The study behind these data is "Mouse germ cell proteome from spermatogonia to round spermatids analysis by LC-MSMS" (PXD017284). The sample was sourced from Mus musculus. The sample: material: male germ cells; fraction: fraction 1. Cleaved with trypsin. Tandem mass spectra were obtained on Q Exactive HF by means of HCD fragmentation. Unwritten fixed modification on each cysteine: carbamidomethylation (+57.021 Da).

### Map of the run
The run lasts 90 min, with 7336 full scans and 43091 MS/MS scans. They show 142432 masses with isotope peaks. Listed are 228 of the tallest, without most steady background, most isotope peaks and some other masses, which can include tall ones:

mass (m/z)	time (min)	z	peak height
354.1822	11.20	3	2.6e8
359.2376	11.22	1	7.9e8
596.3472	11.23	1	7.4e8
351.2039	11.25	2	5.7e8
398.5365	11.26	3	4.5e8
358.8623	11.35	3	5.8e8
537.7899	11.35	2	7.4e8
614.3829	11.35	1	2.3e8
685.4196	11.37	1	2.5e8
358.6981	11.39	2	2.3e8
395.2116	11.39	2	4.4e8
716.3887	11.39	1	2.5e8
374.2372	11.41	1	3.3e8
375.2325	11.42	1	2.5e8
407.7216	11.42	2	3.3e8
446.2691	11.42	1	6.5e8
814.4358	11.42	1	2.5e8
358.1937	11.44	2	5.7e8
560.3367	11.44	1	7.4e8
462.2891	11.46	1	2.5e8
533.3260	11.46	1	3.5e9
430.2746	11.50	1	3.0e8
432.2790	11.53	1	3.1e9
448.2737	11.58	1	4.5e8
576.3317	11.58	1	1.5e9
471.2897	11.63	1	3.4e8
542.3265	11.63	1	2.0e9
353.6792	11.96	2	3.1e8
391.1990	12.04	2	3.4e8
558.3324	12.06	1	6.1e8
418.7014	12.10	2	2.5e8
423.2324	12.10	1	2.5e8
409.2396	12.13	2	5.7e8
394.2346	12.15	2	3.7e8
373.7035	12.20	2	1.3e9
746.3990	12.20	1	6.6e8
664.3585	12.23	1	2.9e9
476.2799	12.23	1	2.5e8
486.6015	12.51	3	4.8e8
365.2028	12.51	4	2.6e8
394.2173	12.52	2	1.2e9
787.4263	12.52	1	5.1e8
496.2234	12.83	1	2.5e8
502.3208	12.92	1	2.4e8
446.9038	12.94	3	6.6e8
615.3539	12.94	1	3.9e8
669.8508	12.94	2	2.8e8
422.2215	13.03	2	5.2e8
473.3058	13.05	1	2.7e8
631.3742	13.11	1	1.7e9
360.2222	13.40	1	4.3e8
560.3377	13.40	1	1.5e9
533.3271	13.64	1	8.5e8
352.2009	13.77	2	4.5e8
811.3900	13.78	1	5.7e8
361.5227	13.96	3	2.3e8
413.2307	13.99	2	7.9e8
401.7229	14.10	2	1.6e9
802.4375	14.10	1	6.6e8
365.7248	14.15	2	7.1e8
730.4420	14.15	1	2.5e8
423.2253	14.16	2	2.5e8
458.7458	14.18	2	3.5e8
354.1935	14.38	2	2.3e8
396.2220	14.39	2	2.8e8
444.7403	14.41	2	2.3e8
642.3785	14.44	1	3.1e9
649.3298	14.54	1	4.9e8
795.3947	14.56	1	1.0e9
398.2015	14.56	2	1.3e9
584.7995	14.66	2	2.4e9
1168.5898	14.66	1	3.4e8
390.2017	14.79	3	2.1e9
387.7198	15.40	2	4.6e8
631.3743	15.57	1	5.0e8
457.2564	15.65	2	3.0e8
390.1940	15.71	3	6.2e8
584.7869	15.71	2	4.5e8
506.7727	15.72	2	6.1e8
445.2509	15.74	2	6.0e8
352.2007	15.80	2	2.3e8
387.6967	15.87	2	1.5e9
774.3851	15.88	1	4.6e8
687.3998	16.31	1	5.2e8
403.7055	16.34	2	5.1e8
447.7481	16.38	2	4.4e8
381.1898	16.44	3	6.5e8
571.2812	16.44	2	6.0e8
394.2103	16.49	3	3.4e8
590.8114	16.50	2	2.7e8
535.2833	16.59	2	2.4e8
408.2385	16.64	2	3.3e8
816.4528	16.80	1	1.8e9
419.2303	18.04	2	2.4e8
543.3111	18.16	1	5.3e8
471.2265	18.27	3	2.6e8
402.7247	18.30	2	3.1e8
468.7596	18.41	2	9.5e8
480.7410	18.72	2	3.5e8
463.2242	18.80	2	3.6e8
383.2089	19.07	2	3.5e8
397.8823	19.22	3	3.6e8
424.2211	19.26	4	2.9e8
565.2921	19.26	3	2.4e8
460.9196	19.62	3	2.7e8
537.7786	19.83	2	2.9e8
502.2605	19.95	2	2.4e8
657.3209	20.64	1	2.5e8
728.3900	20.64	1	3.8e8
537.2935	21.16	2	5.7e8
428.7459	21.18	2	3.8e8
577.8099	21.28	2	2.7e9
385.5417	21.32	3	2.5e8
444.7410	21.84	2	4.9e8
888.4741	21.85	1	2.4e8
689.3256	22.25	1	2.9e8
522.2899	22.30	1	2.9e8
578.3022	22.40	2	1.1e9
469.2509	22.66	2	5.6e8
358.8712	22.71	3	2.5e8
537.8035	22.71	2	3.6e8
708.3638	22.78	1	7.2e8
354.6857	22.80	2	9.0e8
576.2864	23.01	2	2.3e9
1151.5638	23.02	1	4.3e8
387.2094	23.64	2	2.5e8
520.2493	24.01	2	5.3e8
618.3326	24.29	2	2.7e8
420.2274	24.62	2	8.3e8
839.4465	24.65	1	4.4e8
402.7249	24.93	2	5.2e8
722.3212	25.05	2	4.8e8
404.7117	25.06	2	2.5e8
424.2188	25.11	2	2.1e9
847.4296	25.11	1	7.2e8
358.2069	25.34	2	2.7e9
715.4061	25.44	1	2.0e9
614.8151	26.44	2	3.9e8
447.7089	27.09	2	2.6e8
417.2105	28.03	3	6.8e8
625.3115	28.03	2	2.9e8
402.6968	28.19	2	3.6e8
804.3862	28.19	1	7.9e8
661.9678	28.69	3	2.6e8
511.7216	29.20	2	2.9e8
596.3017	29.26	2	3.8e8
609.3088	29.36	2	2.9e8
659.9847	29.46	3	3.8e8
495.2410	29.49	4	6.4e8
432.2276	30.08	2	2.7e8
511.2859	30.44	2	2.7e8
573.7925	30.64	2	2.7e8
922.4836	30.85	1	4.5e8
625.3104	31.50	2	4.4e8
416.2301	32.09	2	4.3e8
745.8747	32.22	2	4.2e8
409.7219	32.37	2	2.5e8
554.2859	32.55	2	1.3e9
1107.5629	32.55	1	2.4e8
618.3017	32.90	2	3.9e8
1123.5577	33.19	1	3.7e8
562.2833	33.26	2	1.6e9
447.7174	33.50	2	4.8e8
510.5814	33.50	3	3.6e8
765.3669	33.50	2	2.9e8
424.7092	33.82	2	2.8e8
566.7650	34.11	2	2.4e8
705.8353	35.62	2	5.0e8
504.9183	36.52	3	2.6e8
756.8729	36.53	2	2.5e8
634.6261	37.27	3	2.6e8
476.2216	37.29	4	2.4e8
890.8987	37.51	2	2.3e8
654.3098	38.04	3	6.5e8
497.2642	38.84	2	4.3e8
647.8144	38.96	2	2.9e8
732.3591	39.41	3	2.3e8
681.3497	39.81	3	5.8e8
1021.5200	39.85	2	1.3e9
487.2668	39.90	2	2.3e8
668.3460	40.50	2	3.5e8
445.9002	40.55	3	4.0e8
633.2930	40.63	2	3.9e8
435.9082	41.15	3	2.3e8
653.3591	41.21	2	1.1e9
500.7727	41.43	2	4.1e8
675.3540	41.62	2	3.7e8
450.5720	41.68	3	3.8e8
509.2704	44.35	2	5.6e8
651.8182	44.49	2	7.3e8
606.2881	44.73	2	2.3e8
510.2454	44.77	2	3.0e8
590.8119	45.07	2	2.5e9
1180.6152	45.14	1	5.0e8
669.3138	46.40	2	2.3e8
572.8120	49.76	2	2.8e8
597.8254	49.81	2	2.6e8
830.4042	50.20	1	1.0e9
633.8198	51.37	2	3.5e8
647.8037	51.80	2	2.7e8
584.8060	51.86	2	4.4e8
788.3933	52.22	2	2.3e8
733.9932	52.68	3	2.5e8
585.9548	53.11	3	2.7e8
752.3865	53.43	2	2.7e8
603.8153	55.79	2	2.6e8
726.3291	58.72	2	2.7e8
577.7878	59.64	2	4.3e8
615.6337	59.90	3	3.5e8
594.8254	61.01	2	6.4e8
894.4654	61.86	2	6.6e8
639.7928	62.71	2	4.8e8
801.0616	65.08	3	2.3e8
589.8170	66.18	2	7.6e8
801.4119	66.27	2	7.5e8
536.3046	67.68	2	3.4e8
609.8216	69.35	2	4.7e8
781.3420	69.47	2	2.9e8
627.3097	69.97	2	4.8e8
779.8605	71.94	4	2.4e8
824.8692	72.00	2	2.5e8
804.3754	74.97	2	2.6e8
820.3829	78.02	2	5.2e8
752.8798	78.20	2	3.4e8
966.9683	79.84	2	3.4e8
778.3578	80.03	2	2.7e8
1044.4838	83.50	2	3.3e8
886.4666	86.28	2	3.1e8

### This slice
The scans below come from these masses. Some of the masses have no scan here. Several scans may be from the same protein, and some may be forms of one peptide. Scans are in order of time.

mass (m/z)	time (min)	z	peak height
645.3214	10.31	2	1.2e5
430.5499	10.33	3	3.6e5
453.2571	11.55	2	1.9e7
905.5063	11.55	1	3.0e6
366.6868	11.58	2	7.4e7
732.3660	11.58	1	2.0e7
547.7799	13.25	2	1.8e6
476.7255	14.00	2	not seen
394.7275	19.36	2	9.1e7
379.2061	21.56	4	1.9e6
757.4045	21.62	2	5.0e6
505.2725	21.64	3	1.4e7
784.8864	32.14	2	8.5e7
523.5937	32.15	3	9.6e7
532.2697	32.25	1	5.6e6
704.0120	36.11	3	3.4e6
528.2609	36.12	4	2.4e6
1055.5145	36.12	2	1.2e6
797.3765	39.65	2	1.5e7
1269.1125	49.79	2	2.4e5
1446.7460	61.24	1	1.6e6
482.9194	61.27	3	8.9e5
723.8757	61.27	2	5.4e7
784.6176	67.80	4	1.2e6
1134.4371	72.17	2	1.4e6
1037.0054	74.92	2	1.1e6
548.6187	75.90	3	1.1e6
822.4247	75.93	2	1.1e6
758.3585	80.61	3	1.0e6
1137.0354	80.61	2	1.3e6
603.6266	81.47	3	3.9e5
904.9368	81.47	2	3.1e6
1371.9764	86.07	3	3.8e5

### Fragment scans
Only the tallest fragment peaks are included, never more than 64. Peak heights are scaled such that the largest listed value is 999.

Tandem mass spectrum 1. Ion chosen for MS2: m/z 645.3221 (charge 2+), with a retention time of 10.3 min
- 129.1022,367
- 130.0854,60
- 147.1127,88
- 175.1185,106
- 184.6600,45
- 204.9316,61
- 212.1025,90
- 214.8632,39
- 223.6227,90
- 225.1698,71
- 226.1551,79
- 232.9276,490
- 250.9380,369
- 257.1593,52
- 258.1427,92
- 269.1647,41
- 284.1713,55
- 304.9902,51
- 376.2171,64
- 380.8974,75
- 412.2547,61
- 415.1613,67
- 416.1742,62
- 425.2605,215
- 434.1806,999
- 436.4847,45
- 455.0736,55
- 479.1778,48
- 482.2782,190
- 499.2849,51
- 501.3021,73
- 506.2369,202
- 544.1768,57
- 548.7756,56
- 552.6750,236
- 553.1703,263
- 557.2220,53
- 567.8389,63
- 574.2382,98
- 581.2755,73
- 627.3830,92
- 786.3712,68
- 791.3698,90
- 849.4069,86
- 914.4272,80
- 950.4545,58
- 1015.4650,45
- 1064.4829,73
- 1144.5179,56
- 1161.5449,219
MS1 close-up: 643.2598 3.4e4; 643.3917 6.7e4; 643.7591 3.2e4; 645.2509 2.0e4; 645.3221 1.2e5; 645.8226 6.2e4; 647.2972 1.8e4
Best candidate: KPNTGSSNQTQK
Probability correct: 0.99
Source protein: Cytoskeleton-associated protein 2-like (Ckap2l, Q7TS74)
Fragment ions:
129.1022 y1-H2O
130.0854 y1-NH3
147.1127 y1
226.1551 b2
257.1593 y2-H2O
258.1427 y2-NH3
376.2171 y3
581.2755 y11 2+
786.3712 b8
849.4069 y8
914.4272 b9
950.4545 y9
1015.4650 b10
1064.4829 y10
1144.5179 y11-NH3
1161.5449 y11

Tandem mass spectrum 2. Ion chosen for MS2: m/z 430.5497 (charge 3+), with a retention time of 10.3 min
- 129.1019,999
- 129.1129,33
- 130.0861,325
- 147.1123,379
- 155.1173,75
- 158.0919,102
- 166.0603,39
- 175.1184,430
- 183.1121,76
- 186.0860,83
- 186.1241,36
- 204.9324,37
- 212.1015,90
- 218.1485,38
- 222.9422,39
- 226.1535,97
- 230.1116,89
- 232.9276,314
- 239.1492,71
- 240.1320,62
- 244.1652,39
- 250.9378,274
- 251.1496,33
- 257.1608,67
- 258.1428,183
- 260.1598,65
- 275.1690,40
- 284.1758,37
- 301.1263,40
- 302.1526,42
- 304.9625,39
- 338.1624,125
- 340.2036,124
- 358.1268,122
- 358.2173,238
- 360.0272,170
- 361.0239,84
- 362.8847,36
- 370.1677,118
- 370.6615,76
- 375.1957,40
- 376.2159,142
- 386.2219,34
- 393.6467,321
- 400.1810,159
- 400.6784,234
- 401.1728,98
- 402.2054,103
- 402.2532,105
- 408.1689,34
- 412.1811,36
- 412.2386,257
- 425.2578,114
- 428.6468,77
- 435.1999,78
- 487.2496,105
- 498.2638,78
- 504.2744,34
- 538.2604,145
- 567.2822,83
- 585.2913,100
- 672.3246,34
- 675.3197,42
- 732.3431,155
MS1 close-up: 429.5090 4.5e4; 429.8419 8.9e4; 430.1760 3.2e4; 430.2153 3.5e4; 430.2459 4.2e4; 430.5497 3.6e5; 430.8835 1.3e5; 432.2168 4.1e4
Same neutral mass as scan 1, in a different charge state and at about the same time. Recurring here: scan 1's b2, y1 and y3.
Best candidate: KPNTGSSNQTQK
Probability correct: 0.99
Source protein: Cytoskeleton-associated protein 2-like (Ckap2l, Q7TS74)
Fragment ions:
129.1019 y1-H2O
130.0861 y1-NH3
147.1123 y1
226.1535 b2
257.1608 y2-H2O
258.1428 y2-NH3
275.1690 y2
370.1677 internal-PNTG
376.2159 y3
487.2496 y4-NH3
498.2638 b5
504.2744 y4
567.2822 b6-H2O
585.2913 b6
672.3246 b7

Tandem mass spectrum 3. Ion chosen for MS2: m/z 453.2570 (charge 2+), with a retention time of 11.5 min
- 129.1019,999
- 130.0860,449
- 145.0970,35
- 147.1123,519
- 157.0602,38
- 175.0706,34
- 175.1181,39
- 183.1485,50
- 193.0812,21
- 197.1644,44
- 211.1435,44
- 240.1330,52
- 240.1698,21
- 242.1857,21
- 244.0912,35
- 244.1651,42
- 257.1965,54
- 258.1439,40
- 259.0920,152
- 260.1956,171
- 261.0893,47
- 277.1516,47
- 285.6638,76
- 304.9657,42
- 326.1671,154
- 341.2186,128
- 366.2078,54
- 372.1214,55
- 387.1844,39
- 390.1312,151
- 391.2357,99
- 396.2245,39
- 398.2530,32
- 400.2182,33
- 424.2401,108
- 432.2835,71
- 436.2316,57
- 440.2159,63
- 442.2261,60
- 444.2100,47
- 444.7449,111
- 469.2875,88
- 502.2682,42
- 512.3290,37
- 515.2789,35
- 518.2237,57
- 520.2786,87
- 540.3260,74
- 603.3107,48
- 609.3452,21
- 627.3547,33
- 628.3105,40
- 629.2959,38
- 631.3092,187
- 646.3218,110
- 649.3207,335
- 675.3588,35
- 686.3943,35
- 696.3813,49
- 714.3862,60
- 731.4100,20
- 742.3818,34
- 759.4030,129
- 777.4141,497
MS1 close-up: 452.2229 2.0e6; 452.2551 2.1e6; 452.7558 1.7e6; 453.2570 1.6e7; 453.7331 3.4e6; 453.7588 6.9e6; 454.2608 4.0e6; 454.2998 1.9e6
Best candidate: KKEEMLK
Probability correct: 0.99
Source protein: Protein DEK (Dek, Q7TNV0)
Fragment ions:
129.1019 y1-H2O
130.0860 y1-NH3
147.1123 y1
240.1698 b2-NH3
242.1857 y2-H2O
257.1965 b2
258.1439 b4 2+
259.0920 internal-EE
260.1956 y2
261.0893 internal-EM
372.1214 internal-EEM-H2O
387.1844 internal-KEE
390.1312 internal-EEM
391.2357 y3
444.7449 precursor-NH3 2+
502.2682 y4-H2O
515.2789 b4
518.2237 internal-KEEM
520.2786 y4
628.3105 b5-H2O
629.2959 b5-NH3
631.3092 y5-H2O
646.3218 b5
649.3207 y5
731.4100 a6
742.3818 b6-NH3
759.4030 b6
777.4141 y6

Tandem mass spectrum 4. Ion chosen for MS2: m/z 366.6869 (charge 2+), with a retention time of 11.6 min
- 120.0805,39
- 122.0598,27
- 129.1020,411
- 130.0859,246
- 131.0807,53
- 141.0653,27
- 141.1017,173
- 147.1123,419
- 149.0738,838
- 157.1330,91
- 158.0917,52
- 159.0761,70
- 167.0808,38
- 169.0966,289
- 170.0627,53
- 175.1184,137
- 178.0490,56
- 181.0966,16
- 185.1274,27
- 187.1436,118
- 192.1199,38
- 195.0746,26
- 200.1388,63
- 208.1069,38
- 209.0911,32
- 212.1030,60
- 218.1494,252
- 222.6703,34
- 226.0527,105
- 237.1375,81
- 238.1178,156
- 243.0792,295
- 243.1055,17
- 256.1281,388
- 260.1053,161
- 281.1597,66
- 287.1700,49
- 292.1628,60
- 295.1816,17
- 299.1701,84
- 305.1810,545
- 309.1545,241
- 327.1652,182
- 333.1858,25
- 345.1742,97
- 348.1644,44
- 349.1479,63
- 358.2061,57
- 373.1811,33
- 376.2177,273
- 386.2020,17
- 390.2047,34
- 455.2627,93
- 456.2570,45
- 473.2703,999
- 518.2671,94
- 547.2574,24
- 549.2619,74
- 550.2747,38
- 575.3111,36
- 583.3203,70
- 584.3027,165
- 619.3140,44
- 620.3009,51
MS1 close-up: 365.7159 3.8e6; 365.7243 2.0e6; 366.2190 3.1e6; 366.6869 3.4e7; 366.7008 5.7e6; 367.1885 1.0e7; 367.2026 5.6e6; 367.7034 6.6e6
Best candidate: MQPASAK
Probability correct: 0.99
Source protein: Prostaglandin E synthase 3 (Ptges3, Q9R0Q7)
Fragment ions:
129.1020 y1-H2O
130.0859 y1-NH3
131.0807 internal-AS-CO
141.0653 internal-AS-H2O
141.1017 internal-PA-CO
147.1123 y1
159.0761 internal-AS
169.0966 internal-PA
200.1388 y2-H2O
218.1494 y2
237.1375 y5 2+
238.1178 internal-PAS-H2O
243.0792 b2-NH3
256.1281 internal-PAS
260.1053 b2
287.1700 y3-H2O
292.1628 y6-H2O 2+
305.1810 y3
327.1652 internal-PASA
358.2061 y4-H2O
376.2177 y4
455.2627 y5-H2O
473.2703 y5
583.3203 y6-H2O
584.3027 y6-NH3

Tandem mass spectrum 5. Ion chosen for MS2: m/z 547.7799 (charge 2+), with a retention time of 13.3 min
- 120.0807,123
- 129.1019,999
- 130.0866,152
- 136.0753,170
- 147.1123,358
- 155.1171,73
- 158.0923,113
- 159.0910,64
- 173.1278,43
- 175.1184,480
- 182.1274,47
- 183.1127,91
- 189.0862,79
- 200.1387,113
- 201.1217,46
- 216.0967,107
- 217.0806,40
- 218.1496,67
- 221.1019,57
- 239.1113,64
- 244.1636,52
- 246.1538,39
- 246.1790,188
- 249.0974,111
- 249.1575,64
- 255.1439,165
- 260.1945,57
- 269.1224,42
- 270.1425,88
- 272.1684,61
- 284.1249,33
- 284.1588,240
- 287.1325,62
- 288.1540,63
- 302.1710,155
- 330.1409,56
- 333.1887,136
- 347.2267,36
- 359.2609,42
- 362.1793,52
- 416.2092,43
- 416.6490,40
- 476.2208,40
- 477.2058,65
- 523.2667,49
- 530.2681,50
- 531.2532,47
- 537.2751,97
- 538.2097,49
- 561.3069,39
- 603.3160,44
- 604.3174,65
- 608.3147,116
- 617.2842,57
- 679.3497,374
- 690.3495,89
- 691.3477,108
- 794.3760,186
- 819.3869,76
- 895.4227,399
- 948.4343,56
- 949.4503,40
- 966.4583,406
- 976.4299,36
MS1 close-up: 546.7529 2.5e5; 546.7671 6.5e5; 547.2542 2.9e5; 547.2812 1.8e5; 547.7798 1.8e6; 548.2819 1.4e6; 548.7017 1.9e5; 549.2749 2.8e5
Best candidate: KATDAAYQAR
Probability correct: 0.99
Source protein: Bromodomain-containing protein 8 (Brd8, Q8R3B7)
Fragment ions:
136.0753 imm. Y
158.0923 y1-NH3
175.1184 y1
182.1274 b2-H2O
183.1127 b2-NH3
200.1387 b2
246.1538 y2
284.1588 b3-NH3
416.2092 b4
537.2751 y4
608.3147 y5
679.3497 y6
794.3760 y7
895.4227 y8
966.4583 y9

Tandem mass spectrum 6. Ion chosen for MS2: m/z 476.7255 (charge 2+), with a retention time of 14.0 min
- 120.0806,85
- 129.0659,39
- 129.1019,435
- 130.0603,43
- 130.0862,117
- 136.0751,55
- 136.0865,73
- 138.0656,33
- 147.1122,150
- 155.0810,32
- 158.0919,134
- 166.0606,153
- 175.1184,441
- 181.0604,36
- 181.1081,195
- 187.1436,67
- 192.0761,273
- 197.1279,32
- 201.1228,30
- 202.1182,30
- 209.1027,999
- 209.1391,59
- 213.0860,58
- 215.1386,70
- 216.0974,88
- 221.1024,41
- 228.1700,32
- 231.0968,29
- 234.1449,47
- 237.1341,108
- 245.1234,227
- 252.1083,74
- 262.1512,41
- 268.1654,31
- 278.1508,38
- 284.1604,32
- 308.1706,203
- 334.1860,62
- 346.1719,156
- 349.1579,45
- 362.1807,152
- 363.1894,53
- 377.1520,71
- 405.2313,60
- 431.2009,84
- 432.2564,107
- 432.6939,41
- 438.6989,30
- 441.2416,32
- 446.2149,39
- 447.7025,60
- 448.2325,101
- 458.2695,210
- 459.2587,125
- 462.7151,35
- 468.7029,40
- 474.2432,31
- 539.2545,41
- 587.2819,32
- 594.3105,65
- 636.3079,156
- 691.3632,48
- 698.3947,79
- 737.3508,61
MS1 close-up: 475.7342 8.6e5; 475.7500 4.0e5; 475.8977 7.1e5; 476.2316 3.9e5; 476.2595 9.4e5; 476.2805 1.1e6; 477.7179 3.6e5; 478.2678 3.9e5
Best candidate: SQTPYSNR
Probability correct: 0.75
Source protein: Centromere protein T (Cenpt, Q3TJM4), if the peptide is right
Fragment ions:
136.0751 imm. Y
158.0919 y1-NH3
175.1184 y1
216.0974 b2
539.2545 y4
636.3079 y5
737.3508 y6

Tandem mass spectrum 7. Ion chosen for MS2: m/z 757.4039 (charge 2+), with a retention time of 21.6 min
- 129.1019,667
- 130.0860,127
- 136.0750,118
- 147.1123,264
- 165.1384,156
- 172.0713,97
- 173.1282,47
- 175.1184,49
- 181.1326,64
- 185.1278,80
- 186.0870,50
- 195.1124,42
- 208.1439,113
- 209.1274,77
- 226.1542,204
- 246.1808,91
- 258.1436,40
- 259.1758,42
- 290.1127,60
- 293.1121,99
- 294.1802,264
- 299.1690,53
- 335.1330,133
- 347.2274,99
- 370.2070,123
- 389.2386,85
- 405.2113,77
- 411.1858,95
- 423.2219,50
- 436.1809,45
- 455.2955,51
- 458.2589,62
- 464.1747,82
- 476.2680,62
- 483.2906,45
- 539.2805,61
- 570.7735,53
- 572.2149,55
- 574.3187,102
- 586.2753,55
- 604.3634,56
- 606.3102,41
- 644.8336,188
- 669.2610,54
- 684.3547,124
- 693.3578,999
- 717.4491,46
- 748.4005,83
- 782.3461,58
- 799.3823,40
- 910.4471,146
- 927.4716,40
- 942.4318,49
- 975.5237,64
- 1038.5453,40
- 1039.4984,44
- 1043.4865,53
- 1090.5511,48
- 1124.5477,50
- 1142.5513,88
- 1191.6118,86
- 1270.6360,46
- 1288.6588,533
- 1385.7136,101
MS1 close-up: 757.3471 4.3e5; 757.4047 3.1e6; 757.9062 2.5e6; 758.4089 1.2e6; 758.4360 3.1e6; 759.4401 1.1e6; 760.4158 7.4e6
Best candidate: KPPTDEELKETVK
Probability correct: 0.99
Source protein: Protein DEK (Dek, Q7TNV0)
Fragment ions:
129.1019 y1-H2O
130.0860 y1-NH3
147.1123 y1
195.1124 internal-PP
208.1439 b2-H2O
209.1274 b2-NH3
226.1542 b2
246.1808 y2
258.1436 internal-KE
347.2274 y3
411.1858 internal-PPTD
458.2589 y4-H2O
476.2680 y4
539.2805 b5
572.2149 internal-PTDEE
604.3634 y5
644.8336 y11 2+
684.3547 b12 2+
693.3578 y12 2+
717.4491 y6
748.4005 precursor-H2O 2+
910.4471 b8
975.5237 y8
1038.5453 b9
1090.5511 y9
1191.6118 y10
1270.6360 y11-H2O
1288.6588 y11
1385.7136 y12

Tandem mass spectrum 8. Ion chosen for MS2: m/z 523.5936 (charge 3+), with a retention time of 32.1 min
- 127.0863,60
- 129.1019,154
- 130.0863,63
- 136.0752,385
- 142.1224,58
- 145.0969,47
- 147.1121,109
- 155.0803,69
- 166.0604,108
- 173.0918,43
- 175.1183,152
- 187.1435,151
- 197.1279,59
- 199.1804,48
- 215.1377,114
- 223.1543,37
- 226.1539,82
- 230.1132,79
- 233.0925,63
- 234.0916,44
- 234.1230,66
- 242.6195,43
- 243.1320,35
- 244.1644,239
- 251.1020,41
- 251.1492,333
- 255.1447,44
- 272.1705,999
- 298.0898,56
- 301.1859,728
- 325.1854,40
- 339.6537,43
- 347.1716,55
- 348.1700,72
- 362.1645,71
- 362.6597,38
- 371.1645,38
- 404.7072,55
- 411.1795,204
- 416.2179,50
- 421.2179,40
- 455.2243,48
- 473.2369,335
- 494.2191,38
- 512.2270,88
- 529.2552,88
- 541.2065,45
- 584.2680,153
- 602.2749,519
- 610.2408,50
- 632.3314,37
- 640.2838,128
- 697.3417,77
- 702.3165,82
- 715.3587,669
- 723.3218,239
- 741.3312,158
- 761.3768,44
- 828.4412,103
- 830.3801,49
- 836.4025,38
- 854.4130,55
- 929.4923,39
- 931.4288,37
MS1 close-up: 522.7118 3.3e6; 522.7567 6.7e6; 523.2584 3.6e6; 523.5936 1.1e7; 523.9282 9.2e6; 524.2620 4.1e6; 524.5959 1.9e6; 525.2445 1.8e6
Best candidate: IHCTQTLLEGDGPK
Probability correct: 0.99
Source protein: Cellular retinoic acid-binding protein 1 (Crabp1, P62965)
Fragment ions:
127.0863 internal-GP-CO
129.1019 y1-H2O
130.0863 y1-NH3
147.1121 y1
155.0803 internal-GP
187.1435 internal-TL-CO
197.1279 internal-TL-H2O
215.1377 internal-TL
223.1543 a2
226.1539 y2-H2O
230.1132 internal-TQ
243.1320 internal-LE
244.1644 y2
251.1492 b2
301.1859 y3
362.1645 b6-H2O 2+
362.6597 b6-NH3 2+
411.1795 b3
455.2243 y5-H2O
473.2369 y5
494.2191 b4-H2O
512.2270 b4
584.2680 y6-H2O
602.2749 y6
640.2838 b5
697.3417 y7-H2O
715.3587 y7
723.3218 b6-H2O
741.3312 b6
828.4412 y8
836.4025 b7-H2O
854.4130 b7
929.4923 y9

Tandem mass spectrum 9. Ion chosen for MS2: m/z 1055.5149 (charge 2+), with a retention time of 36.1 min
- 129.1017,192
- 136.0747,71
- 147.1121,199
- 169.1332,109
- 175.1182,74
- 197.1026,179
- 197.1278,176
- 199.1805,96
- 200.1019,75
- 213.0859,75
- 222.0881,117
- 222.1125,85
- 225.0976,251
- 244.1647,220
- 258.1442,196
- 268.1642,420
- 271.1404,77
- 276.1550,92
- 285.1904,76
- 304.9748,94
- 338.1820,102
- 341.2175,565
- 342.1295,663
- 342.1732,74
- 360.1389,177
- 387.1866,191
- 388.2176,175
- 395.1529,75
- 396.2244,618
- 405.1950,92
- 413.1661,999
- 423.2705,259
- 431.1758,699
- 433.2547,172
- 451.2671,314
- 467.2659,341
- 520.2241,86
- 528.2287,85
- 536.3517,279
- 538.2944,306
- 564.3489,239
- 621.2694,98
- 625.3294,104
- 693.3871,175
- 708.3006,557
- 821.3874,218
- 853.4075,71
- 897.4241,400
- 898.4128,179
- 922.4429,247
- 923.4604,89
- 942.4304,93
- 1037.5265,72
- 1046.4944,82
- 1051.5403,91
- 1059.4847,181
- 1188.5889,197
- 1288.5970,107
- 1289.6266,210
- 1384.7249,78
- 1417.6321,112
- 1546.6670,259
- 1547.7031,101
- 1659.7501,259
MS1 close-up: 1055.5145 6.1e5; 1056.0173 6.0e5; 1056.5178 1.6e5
Best candidate: LLSHLEETQHTISTDEEK
Probability correct: 0.99
Source protein: Rho guanine nucleotide exchange factor 1 (Arhgef1, Q61210)
Fragment ions:
129.1017 y1-H2O
147.1121 y1
199.1805 a2
258.1442 y2-H2O
276.1550 y2
338.1820 internal-LSH
342.1295 internal-EET-H2O
360.1389 internal-EET
387.1866 y3-H2O
405.1950 y3
423.2705 a4
433.2547 b4-H2O
451.2671 b4
520.2241 y4
536.3517 a5
564.3489 b5
621.2694 y5
693.3871 b6
708.3006 y6
821.3874 y7
853.4075 b15 2+
922.4429 y8
923.4604 b8
942.4304 y16 2+
1046.4944 precursor-H2O 2+
1051.5403 b9
1059.4847 y9
1188.5889 b10
1288.5970 y11
1289.6266 b11
1384.7249 b12-H2O
1417.6321 y12
1546.6670 y13
1659.7501 y14

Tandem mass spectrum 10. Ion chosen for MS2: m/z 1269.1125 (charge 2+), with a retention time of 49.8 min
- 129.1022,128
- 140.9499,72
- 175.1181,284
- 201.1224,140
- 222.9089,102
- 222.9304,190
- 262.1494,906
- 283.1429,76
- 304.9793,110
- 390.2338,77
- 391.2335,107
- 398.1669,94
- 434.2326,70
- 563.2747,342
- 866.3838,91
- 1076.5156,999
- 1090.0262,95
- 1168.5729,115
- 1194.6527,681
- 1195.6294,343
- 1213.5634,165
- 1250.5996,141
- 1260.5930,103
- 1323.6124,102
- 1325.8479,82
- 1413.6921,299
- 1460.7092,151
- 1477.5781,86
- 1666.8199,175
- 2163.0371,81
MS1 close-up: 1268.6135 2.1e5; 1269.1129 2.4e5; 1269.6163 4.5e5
Best candidate: TVGTPGQDNPGVSLHPLSTDSVDSR isolated at M+1
Probability correct: 0.90
Source protein: Rho guanine nucleotide exchange factor 1 (Arhgef1, Q61210)
Fragment ions:
175.1181 y1
201.1224 b2
262.1494 y2
398.1669 internal-PGQD
563.2747 y5
866.3838 y8
1076.5156 y10
1213.5634 y11
1413.6921 y13
1460.7092 b15
1666.8199 y16

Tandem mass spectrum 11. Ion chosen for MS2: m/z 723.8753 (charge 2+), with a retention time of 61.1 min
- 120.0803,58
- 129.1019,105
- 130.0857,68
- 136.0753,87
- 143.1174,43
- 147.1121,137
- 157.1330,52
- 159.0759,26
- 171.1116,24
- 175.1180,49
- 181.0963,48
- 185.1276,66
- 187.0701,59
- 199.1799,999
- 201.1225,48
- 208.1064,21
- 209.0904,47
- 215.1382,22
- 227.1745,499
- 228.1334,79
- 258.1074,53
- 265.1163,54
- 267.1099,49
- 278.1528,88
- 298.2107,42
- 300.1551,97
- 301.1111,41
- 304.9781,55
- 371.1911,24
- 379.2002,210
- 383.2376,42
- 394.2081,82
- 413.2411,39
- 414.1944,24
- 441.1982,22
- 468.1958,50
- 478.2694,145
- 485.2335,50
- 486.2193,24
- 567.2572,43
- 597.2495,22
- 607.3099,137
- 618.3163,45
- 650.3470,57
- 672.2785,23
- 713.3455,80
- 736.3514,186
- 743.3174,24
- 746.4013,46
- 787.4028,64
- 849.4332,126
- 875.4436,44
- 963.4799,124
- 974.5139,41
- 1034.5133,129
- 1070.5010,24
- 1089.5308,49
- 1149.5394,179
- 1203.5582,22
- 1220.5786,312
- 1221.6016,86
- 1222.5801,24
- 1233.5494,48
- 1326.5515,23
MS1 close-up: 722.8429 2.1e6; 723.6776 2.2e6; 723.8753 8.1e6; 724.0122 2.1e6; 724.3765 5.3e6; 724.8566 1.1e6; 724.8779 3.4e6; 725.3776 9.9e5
Best candidate: LLADANLEEVTMK
Probability correct: 0.99
Source protein: Protein DEK (Dek, Q7TNV0)
Fragment ions:
129.1019 y1-H2O
130.0857 y1-NH3
147.1121 y1
157.1330 internal-LA-CO
159.0759 internal-AD-CO
185.1276 internal-LA
187.0701 internal-AD
199.1799 a2
201.1225 internal-VT
227.1745 b2
228.1334 internal-NL
258.1074 internal-ADA
278.1528 y2
298.2107 b3
300.1551 internal-LAD
301.1111 internal-DAN
371.1911 internal-LADA
379.2002 y3
413.2411 b4
414.1944 internal-DANL
478.2694 y4
486.2193 internal-NLEE
607.3099 y5
736.3514 y6
849.4332 y7
963.4799 y8
1034.5133 y9
1149.5394 y10
1203.5582 y11-NH3
1220.5786 y11

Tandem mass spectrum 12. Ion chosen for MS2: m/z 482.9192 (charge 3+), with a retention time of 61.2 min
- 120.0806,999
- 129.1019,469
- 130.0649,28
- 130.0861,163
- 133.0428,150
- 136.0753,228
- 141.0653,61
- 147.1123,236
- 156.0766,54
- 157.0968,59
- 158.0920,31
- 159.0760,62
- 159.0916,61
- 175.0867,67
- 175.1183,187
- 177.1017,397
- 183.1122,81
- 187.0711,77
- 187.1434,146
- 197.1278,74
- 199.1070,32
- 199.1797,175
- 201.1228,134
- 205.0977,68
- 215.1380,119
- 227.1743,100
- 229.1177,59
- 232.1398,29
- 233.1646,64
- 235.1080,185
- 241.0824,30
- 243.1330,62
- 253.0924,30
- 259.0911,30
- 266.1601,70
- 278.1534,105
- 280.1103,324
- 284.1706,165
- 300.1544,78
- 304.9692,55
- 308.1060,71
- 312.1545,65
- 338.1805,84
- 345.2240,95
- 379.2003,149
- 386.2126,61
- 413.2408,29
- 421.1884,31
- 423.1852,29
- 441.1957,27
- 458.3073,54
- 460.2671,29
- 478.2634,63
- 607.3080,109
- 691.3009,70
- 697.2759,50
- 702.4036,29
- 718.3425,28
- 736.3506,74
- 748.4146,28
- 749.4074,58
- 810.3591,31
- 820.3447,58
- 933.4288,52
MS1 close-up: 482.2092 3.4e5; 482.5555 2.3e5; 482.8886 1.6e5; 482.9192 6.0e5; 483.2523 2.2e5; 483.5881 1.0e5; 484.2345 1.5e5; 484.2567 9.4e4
Same neutral mass as scan 11, at another charge and at about the same time. Recurring here: scan 11's b2, b4, y1, y2, y3, y4, y5 and y6.
Best candidate: LLADANLEEVTMK
Probability correct: 0.99
Source protein: Protein DEK (Dek, Q7TNV0)
Fragment ions:
129.1019 y1-H2O
130.0861 y1-NH3
147.1123 y1
199.1797 a2
227.1743 b2
278.1534 y2
379.2003 y3
413.2408 b4
478.2634 y4
607.3080 y5
718.3425 y6-H2O
736.3506 y6

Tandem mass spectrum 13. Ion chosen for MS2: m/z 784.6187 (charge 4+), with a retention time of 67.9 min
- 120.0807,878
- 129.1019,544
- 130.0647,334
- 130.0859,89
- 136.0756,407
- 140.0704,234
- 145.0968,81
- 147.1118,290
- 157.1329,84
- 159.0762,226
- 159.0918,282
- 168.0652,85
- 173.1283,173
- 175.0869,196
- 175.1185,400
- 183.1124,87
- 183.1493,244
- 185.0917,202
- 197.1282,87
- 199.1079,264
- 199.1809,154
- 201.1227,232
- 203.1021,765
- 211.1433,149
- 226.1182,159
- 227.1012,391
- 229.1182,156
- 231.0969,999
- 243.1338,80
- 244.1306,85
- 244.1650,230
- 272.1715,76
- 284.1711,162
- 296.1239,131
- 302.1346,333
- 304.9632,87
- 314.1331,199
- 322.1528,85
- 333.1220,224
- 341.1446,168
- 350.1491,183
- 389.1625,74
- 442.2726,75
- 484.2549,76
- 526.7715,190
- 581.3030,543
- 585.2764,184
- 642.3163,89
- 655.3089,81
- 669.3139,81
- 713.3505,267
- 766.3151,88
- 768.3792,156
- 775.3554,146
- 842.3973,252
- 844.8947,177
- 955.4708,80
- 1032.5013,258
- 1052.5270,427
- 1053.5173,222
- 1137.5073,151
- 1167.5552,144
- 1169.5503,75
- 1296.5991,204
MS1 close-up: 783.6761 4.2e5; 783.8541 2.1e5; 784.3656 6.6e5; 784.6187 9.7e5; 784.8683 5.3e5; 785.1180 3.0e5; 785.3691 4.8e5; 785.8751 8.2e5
Best candidate: TEASPESMLSPSHGSNLIEDPLEAETQHK isolated at M+1
Probability correct: 0.90
Source protein: Bromodomain-containing protein 8 (Brd8, Q8R3B7)
Fragment ions:
129.1019 y1-H2O
130.0859 y1-NH3
147.1118 y1
203.1021 a2
231.0969 b2
284.1711 y2
296.1239 internal-SPE-H2O
302.1346 b3
314.1331 internal-SPE
389.1625 b4
526.7715 y9 2+
642.3163 y5
713.3505 y6
842.3973 y7
955.4708 y8
1052.5270 y9
1167.5552 y10
1296.5991 y11

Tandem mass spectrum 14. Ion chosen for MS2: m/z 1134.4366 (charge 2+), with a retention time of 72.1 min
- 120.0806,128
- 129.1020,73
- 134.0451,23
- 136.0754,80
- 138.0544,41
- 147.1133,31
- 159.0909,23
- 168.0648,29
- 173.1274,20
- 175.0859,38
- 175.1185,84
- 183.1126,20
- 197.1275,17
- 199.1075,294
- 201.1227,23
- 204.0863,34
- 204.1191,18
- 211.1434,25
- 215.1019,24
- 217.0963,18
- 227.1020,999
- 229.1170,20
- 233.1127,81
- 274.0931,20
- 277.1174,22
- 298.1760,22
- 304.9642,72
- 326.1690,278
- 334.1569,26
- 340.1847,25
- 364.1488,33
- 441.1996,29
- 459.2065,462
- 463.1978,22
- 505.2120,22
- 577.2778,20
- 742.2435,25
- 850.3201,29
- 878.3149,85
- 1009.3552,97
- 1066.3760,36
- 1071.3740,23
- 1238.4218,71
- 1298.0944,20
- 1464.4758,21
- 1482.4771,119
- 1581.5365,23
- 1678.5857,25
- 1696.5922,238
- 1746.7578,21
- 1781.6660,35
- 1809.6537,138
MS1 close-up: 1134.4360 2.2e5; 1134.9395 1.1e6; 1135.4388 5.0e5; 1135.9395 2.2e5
Best candidate: FSEMMDHMGGDEDVDLPEVD
Probability correct: 0.99
Source protein: Prostaglandin E synthase 3 (Ptges3, Q9R0Q7)
Fragment ions:
120.0806 imm. F
134.0451 y1
215.1019 y2-H2O
217.0963 b2-H2O
233.1127 y2
326.1690 internal-DLP
340.1847 internal-LPE
364.1488 b3
441.1996 y4-H2O
459.2065 y4
850.3201 a7
878.3149 b7
1009.3552 b8
1066.3760 b9
1238.4218 b11
1464.4758 b13-H2O
1678.5857 b15-H2O
1696.5922 b15

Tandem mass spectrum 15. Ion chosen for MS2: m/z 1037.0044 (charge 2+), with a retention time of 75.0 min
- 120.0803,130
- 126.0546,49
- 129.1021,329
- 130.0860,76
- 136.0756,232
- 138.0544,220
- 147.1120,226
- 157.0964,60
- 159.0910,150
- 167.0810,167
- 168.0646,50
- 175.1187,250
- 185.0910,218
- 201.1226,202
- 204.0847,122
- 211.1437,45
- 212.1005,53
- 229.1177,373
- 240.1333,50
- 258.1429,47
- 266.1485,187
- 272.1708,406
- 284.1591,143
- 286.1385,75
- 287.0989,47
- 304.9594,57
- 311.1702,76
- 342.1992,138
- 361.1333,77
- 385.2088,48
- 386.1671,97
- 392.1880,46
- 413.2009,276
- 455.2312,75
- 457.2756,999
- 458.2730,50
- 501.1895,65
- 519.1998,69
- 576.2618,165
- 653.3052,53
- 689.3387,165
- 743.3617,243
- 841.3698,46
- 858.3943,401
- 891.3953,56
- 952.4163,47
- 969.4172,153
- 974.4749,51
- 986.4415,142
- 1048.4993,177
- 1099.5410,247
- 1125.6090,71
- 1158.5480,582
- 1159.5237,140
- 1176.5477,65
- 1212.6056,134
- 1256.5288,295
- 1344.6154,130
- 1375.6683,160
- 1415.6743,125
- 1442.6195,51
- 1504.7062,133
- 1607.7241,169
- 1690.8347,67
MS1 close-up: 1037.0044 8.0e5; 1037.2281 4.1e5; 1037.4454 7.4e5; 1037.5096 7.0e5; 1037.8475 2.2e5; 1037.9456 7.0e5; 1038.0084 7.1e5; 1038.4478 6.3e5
Best candidate: GDIPSVEYLLQN[Deamidated]GNDPNVK
Probability correct: 0.98
Source protein: BRCA1-associated RING domain protein 1 (Bard1, O70445)
Fragment ions:
129.1021 y1-H2O
130.0860 y1-NH3
136.0756 imm. Y
147.1120 y1
258.1429 a3
266.1485 internal-PSV-H2O
284.1591 internal-PSV
286.1385 b3
287.0989 internal-N[Deamidated]GN
311.1702 internal-PNV
413.2009 internal-DIPS
457.2756 y4
576.2618 internal-PSVEY
743.3617 y7
841.3698 y8-NH3
858.3943 y8
969.4172 y9-NH3
974.4749 b9
986.4415 y9
1099.5410 y10
1212.6056 y11
1375.6683 y12
1504.7062 y13
1690.8347 y15

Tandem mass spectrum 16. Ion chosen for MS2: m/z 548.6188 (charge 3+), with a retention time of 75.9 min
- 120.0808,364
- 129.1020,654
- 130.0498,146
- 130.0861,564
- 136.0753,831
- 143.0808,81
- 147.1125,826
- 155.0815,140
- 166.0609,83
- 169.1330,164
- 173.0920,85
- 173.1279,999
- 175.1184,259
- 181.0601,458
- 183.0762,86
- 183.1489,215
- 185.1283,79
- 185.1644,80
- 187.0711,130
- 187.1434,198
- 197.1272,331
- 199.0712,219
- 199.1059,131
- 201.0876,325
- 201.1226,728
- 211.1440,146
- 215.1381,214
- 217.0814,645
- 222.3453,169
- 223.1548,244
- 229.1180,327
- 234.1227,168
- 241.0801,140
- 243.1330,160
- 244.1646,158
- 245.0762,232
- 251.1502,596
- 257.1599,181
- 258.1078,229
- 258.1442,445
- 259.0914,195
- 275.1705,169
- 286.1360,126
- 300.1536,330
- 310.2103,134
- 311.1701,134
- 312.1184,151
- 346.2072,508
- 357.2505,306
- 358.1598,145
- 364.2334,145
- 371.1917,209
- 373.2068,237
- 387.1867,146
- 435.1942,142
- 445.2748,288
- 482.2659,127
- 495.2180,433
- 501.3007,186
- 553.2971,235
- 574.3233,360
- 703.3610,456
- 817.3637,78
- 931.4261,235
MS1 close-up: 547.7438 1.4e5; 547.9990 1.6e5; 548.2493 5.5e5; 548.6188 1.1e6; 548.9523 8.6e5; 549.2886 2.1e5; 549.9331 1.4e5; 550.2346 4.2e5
Best candidate: TVADLAAADLEEVAQK
Probability correct: 0.99
Source protein: DNA repair protein RAD51 homolog 4 (Rad51d, O55230)
Fragment ions:
129.1020 y1-H2O
130.0861 y1-NH3
147.1125 y1
173.1279 a2
201.1226 b2
244.1646 a3
257.1599 y2-H2O
258.1078 internal-AAD
258.1442 y2-NH3
275.1705 y2
300.1536 internal-ADL
346.2072 y3
358.1598 internal-DLE
371.1917 internal-ADLA
387.1867 b4
445.2748 y4
553.2971 b6-H2O
574.3233 y5
703.3610 y6

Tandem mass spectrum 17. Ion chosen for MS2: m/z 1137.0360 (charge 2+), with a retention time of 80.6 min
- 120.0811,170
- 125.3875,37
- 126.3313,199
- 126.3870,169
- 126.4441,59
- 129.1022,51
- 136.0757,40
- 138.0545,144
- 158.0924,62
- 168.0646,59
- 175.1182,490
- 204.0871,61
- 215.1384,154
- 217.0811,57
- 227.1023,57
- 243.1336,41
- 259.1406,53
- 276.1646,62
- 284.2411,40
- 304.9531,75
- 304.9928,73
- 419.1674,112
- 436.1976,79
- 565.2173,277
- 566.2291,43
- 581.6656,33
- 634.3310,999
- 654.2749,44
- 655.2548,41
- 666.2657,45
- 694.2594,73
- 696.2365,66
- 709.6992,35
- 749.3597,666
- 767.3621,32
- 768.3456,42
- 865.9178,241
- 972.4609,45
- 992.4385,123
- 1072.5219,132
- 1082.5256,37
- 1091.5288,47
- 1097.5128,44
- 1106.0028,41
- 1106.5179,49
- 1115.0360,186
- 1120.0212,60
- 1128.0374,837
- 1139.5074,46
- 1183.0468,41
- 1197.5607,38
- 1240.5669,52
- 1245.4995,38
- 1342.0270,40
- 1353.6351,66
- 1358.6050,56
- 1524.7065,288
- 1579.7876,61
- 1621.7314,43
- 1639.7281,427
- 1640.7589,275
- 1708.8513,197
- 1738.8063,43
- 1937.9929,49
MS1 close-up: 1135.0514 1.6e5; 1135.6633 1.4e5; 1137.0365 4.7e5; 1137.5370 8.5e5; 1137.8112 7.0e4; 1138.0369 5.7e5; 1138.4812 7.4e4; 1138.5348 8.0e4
Best candidate: ELANDELILTFGADDVVCTR + a sodium ion in place of a proton (+21.982 Da) (site open)
Probability correct: 0.90
Source protein: Cellular retinoic acid-binding protein 1 (Crabp1, P62965)
Fragment ions:
120.0811 imm. F
158.0924 y1-NH3
175.1182 y1
215.1384 a2
243.1336 b2
259.1406 y2-NH3
276.1646 y2
419.1674 y3-NH3
436.1976 y3
565.2173 b5
634.3310 y5
666.2657 a6
694.2594 b6
749.3597 y6
992.4385 y9
1072.5219 y19 2+
1128.0374 precursor-H2O 2+
1139.5074 y10
1240.5669 y11
1353.6351 y12
1524.7065 b14
1579.7876 y14
1621.7314 b15-H2O
1639.7281 b15
1708.8513 y15
1738.8063 b16

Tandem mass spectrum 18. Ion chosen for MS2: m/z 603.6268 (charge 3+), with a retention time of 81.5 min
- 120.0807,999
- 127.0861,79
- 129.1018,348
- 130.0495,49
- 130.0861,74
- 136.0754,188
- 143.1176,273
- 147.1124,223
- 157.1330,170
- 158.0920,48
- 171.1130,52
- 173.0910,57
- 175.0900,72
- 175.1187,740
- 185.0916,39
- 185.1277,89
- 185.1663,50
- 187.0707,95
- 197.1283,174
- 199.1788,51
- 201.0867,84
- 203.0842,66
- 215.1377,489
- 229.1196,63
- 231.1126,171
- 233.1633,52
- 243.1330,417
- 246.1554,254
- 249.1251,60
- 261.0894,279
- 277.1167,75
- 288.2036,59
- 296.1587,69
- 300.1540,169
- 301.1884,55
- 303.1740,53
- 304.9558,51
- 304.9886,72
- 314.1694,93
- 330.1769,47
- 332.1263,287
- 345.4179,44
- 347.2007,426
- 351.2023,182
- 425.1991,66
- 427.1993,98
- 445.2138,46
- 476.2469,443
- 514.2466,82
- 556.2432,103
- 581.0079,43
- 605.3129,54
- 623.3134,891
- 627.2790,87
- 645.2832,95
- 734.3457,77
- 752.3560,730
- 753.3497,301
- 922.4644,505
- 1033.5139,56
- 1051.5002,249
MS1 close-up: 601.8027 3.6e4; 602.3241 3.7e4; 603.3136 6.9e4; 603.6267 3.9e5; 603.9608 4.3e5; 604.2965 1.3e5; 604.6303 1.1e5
Best candidate: ELAMEALEGLEFETAR
Probability correct: 0.99
Source protein: Intraflagellar transport protein 122 homolog (Ift122, Q6NWV3)
Fragment ions:
120.0807 imm. F
143.1176 internal-GL-CO
157.1330 internal-LA-CO
158.0920 y1-NH3
171.1130 internal-GL
173.0910 internal-TA
175.0900 internal-AM-CO
175.1187 y1
185.1277 internal-LA
187.0707 internal-EG
201.0867 internal-EA
203.0842 internal-AM
215.1377 a2
243.1330 b2
246.1554 y2
249.1251 internal-EF-CO
261.0894 internal-ME
277.1167 internal-EF
296.1587 b3-H2O
300.1540 internal-LEG
314.1694 b3
330.1769 y3-NH3
332.1263 internal-AME
347.2007 y3
427.1993 b4-H2O
445.2138 b4
476.2469 y4
556.2432 b5-H2O
605.3129 y5-H2O
623.3134 y5
627.2790 b6-H2O
645.2832 b6
734.3457 y6-H2O
752.3560 y6
922.4644 y8
1051.5002 y9

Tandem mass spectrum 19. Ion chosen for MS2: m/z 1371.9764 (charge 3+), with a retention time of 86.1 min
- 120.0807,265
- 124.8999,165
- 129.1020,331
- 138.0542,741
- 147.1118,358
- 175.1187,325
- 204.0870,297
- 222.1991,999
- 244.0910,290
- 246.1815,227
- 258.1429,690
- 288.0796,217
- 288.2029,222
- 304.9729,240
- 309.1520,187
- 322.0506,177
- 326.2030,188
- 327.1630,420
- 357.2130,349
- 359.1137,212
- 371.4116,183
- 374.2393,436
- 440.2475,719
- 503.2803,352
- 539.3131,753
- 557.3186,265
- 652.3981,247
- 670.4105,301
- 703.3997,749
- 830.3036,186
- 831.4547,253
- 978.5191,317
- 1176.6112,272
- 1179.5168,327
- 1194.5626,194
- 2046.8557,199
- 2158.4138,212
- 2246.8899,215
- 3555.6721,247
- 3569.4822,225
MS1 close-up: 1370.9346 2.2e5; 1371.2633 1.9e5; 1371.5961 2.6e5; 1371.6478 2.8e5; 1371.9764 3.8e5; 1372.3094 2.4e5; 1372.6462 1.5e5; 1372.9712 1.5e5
Best candidate: SGLVSIIIGAEDEDFENELEANSEDQNSQFQSLEQVK isolated at M+2
Probability correct: 0.80
Source protein: Rho guanine nucleotide exchange factor 1 (Arhgef1, Q61210), if the peptide is right
Fragment ions:
120.0807 imm. F
129.1020 y1-H2O
147.1118 y1
244.0910 internal-EN
246.1815 y2
258.1429 b3
357.2130 b4
374.2393 y3
503.2803 y4
539.3131 b6-H2O
557.3186 b6
652.3981 b7-H2O
670.4105 b7
703.3997 y6
831.4547 y7
978.5191 y8

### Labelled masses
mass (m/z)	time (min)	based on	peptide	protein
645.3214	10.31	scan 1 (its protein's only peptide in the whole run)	KPNTGSSNQTQK	Ckap2l (rests on one peptide)
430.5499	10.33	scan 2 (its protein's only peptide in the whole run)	KPNTGSSNQTQK	Ckap2l (rests on one peptide)
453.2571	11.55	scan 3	KKEEMLK	Dek
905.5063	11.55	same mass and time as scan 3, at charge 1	KKEEMLK	Dek
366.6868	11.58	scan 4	MQPASAK	Ptges3
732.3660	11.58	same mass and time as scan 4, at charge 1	MQPASAK	Ptges3
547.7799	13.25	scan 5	KATDAAYQAR	Brd8
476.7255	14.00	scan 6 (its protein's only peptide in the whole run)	SQTPYSNR (uncertain)	Cenpt, if the peptide is right (rests on one peptide)
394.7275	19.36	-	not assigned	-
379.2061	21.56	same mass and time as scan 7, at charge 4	KPPTDEELKETVK	Dek
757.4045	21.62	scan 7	KPPTDEELKETVK	Dek
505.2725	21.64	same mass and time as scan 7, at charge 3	KPPTDEELKETVK	Dek
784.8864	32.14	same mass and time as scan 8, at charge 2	IHCTQTLLEGDGPK	Crabp1
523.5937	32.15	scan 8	IHCTQTLLEGDGPK	Crabp1
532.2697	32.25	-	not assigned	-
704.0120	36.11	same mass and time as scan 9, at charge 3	LLSHLEETQHTISTDEEK	Arhgef1
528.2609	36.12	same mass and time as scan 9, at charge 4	LLSHLEETQHTISTDEEK	Arhgef1
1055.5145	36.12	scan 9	LLSHLEETQHTISTDEEK	Arhgef1
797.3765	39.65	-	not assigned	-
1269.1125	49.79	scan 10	TVGTPGQDNPGVSLHPLSTDSVDSR isolated at M+1	Arhgef1
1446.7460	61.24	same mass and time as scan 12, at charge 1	LLADANLEEVTMK	Dek
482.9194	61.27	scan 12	LLADANLEEVTMK	Dek
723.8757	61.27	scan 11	LLADANLEEVTMK	Dek
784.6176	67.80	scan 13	TEASPESMLSPSHGSNLIEDPLEAETQHK isolated at M+1	Brd8
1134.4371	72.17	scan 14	FSEMMDHMGGDEDVDLPEVD	Ptges3
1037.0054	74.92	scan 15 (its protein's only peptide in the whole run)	GDIPSVEYLLQN[Deamidated]GNDPNVK	Bard1 (rests on one peptide)
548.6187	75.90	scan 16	TVADLAAADLEEVAQK	Rad51d
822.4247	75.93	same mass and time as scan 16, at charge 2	TVADLAAADLEEVAQK	Rad51d
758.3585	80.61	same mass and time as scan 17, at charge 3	ELANDELILTFGADDVVCTR with a sodium ion in place of a proton (+21.982 Da) (unlocalised)	Crabp1
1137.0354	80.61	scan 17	ELANDELILTFGADDVVCTR with a sodium ion in place of a proton (+21.982 Da); the site is not settled	Crabp1
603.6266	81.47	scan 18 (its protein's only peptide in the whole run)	ELAMEALEGLEFETAR	Ift122 (rests on one peptide)
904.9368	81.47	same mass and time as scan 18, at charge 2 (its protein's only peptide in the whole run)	ELAMEALEGLEFETAR	Ift122 (rests on one peptide)
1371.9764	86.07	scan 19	SGLVSIIIGAEDEDFENELEANSEDQNSQFQSLEQVK isolated at M+2 (uncertain)	Arhgef1, if the peptide is right

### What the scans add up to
- Scans 3, 7, 11 and 12: 3 peptides of Protein DEK (Dek, Q7TNV0). These scans cover residues 148-154, 323-335 and 337-349 of its 380 residues.
- Scans 4 and 14: 2 peptides of Prostaglandin E synthase 3 (Ptges3, Q9R0Q7). These scans cover residues 1-7 and 123-142 of its 160 residues.
- Scans 5 and 13: 2 peptides of Bromodomain-containing protein 8 (Brd8, Q8R3B7). These scans cover residues 161-170 and 649-677 of its 951 residues.
- Scans 8 and 17: 2 peptides of Cellular retinoic acid-binding protein 1 (Crabp1, P62965). These scans cover residues 94-107 and 113-132 of its 137 residues.
- Scans 9 and 10: 2 peptides of Rho guanine nucleotide exchange factor 1 (Arhgef1, Q61210). These scans cover residues 195-212 and 311-335 of its 920 residues. Scan 19 may belong here too.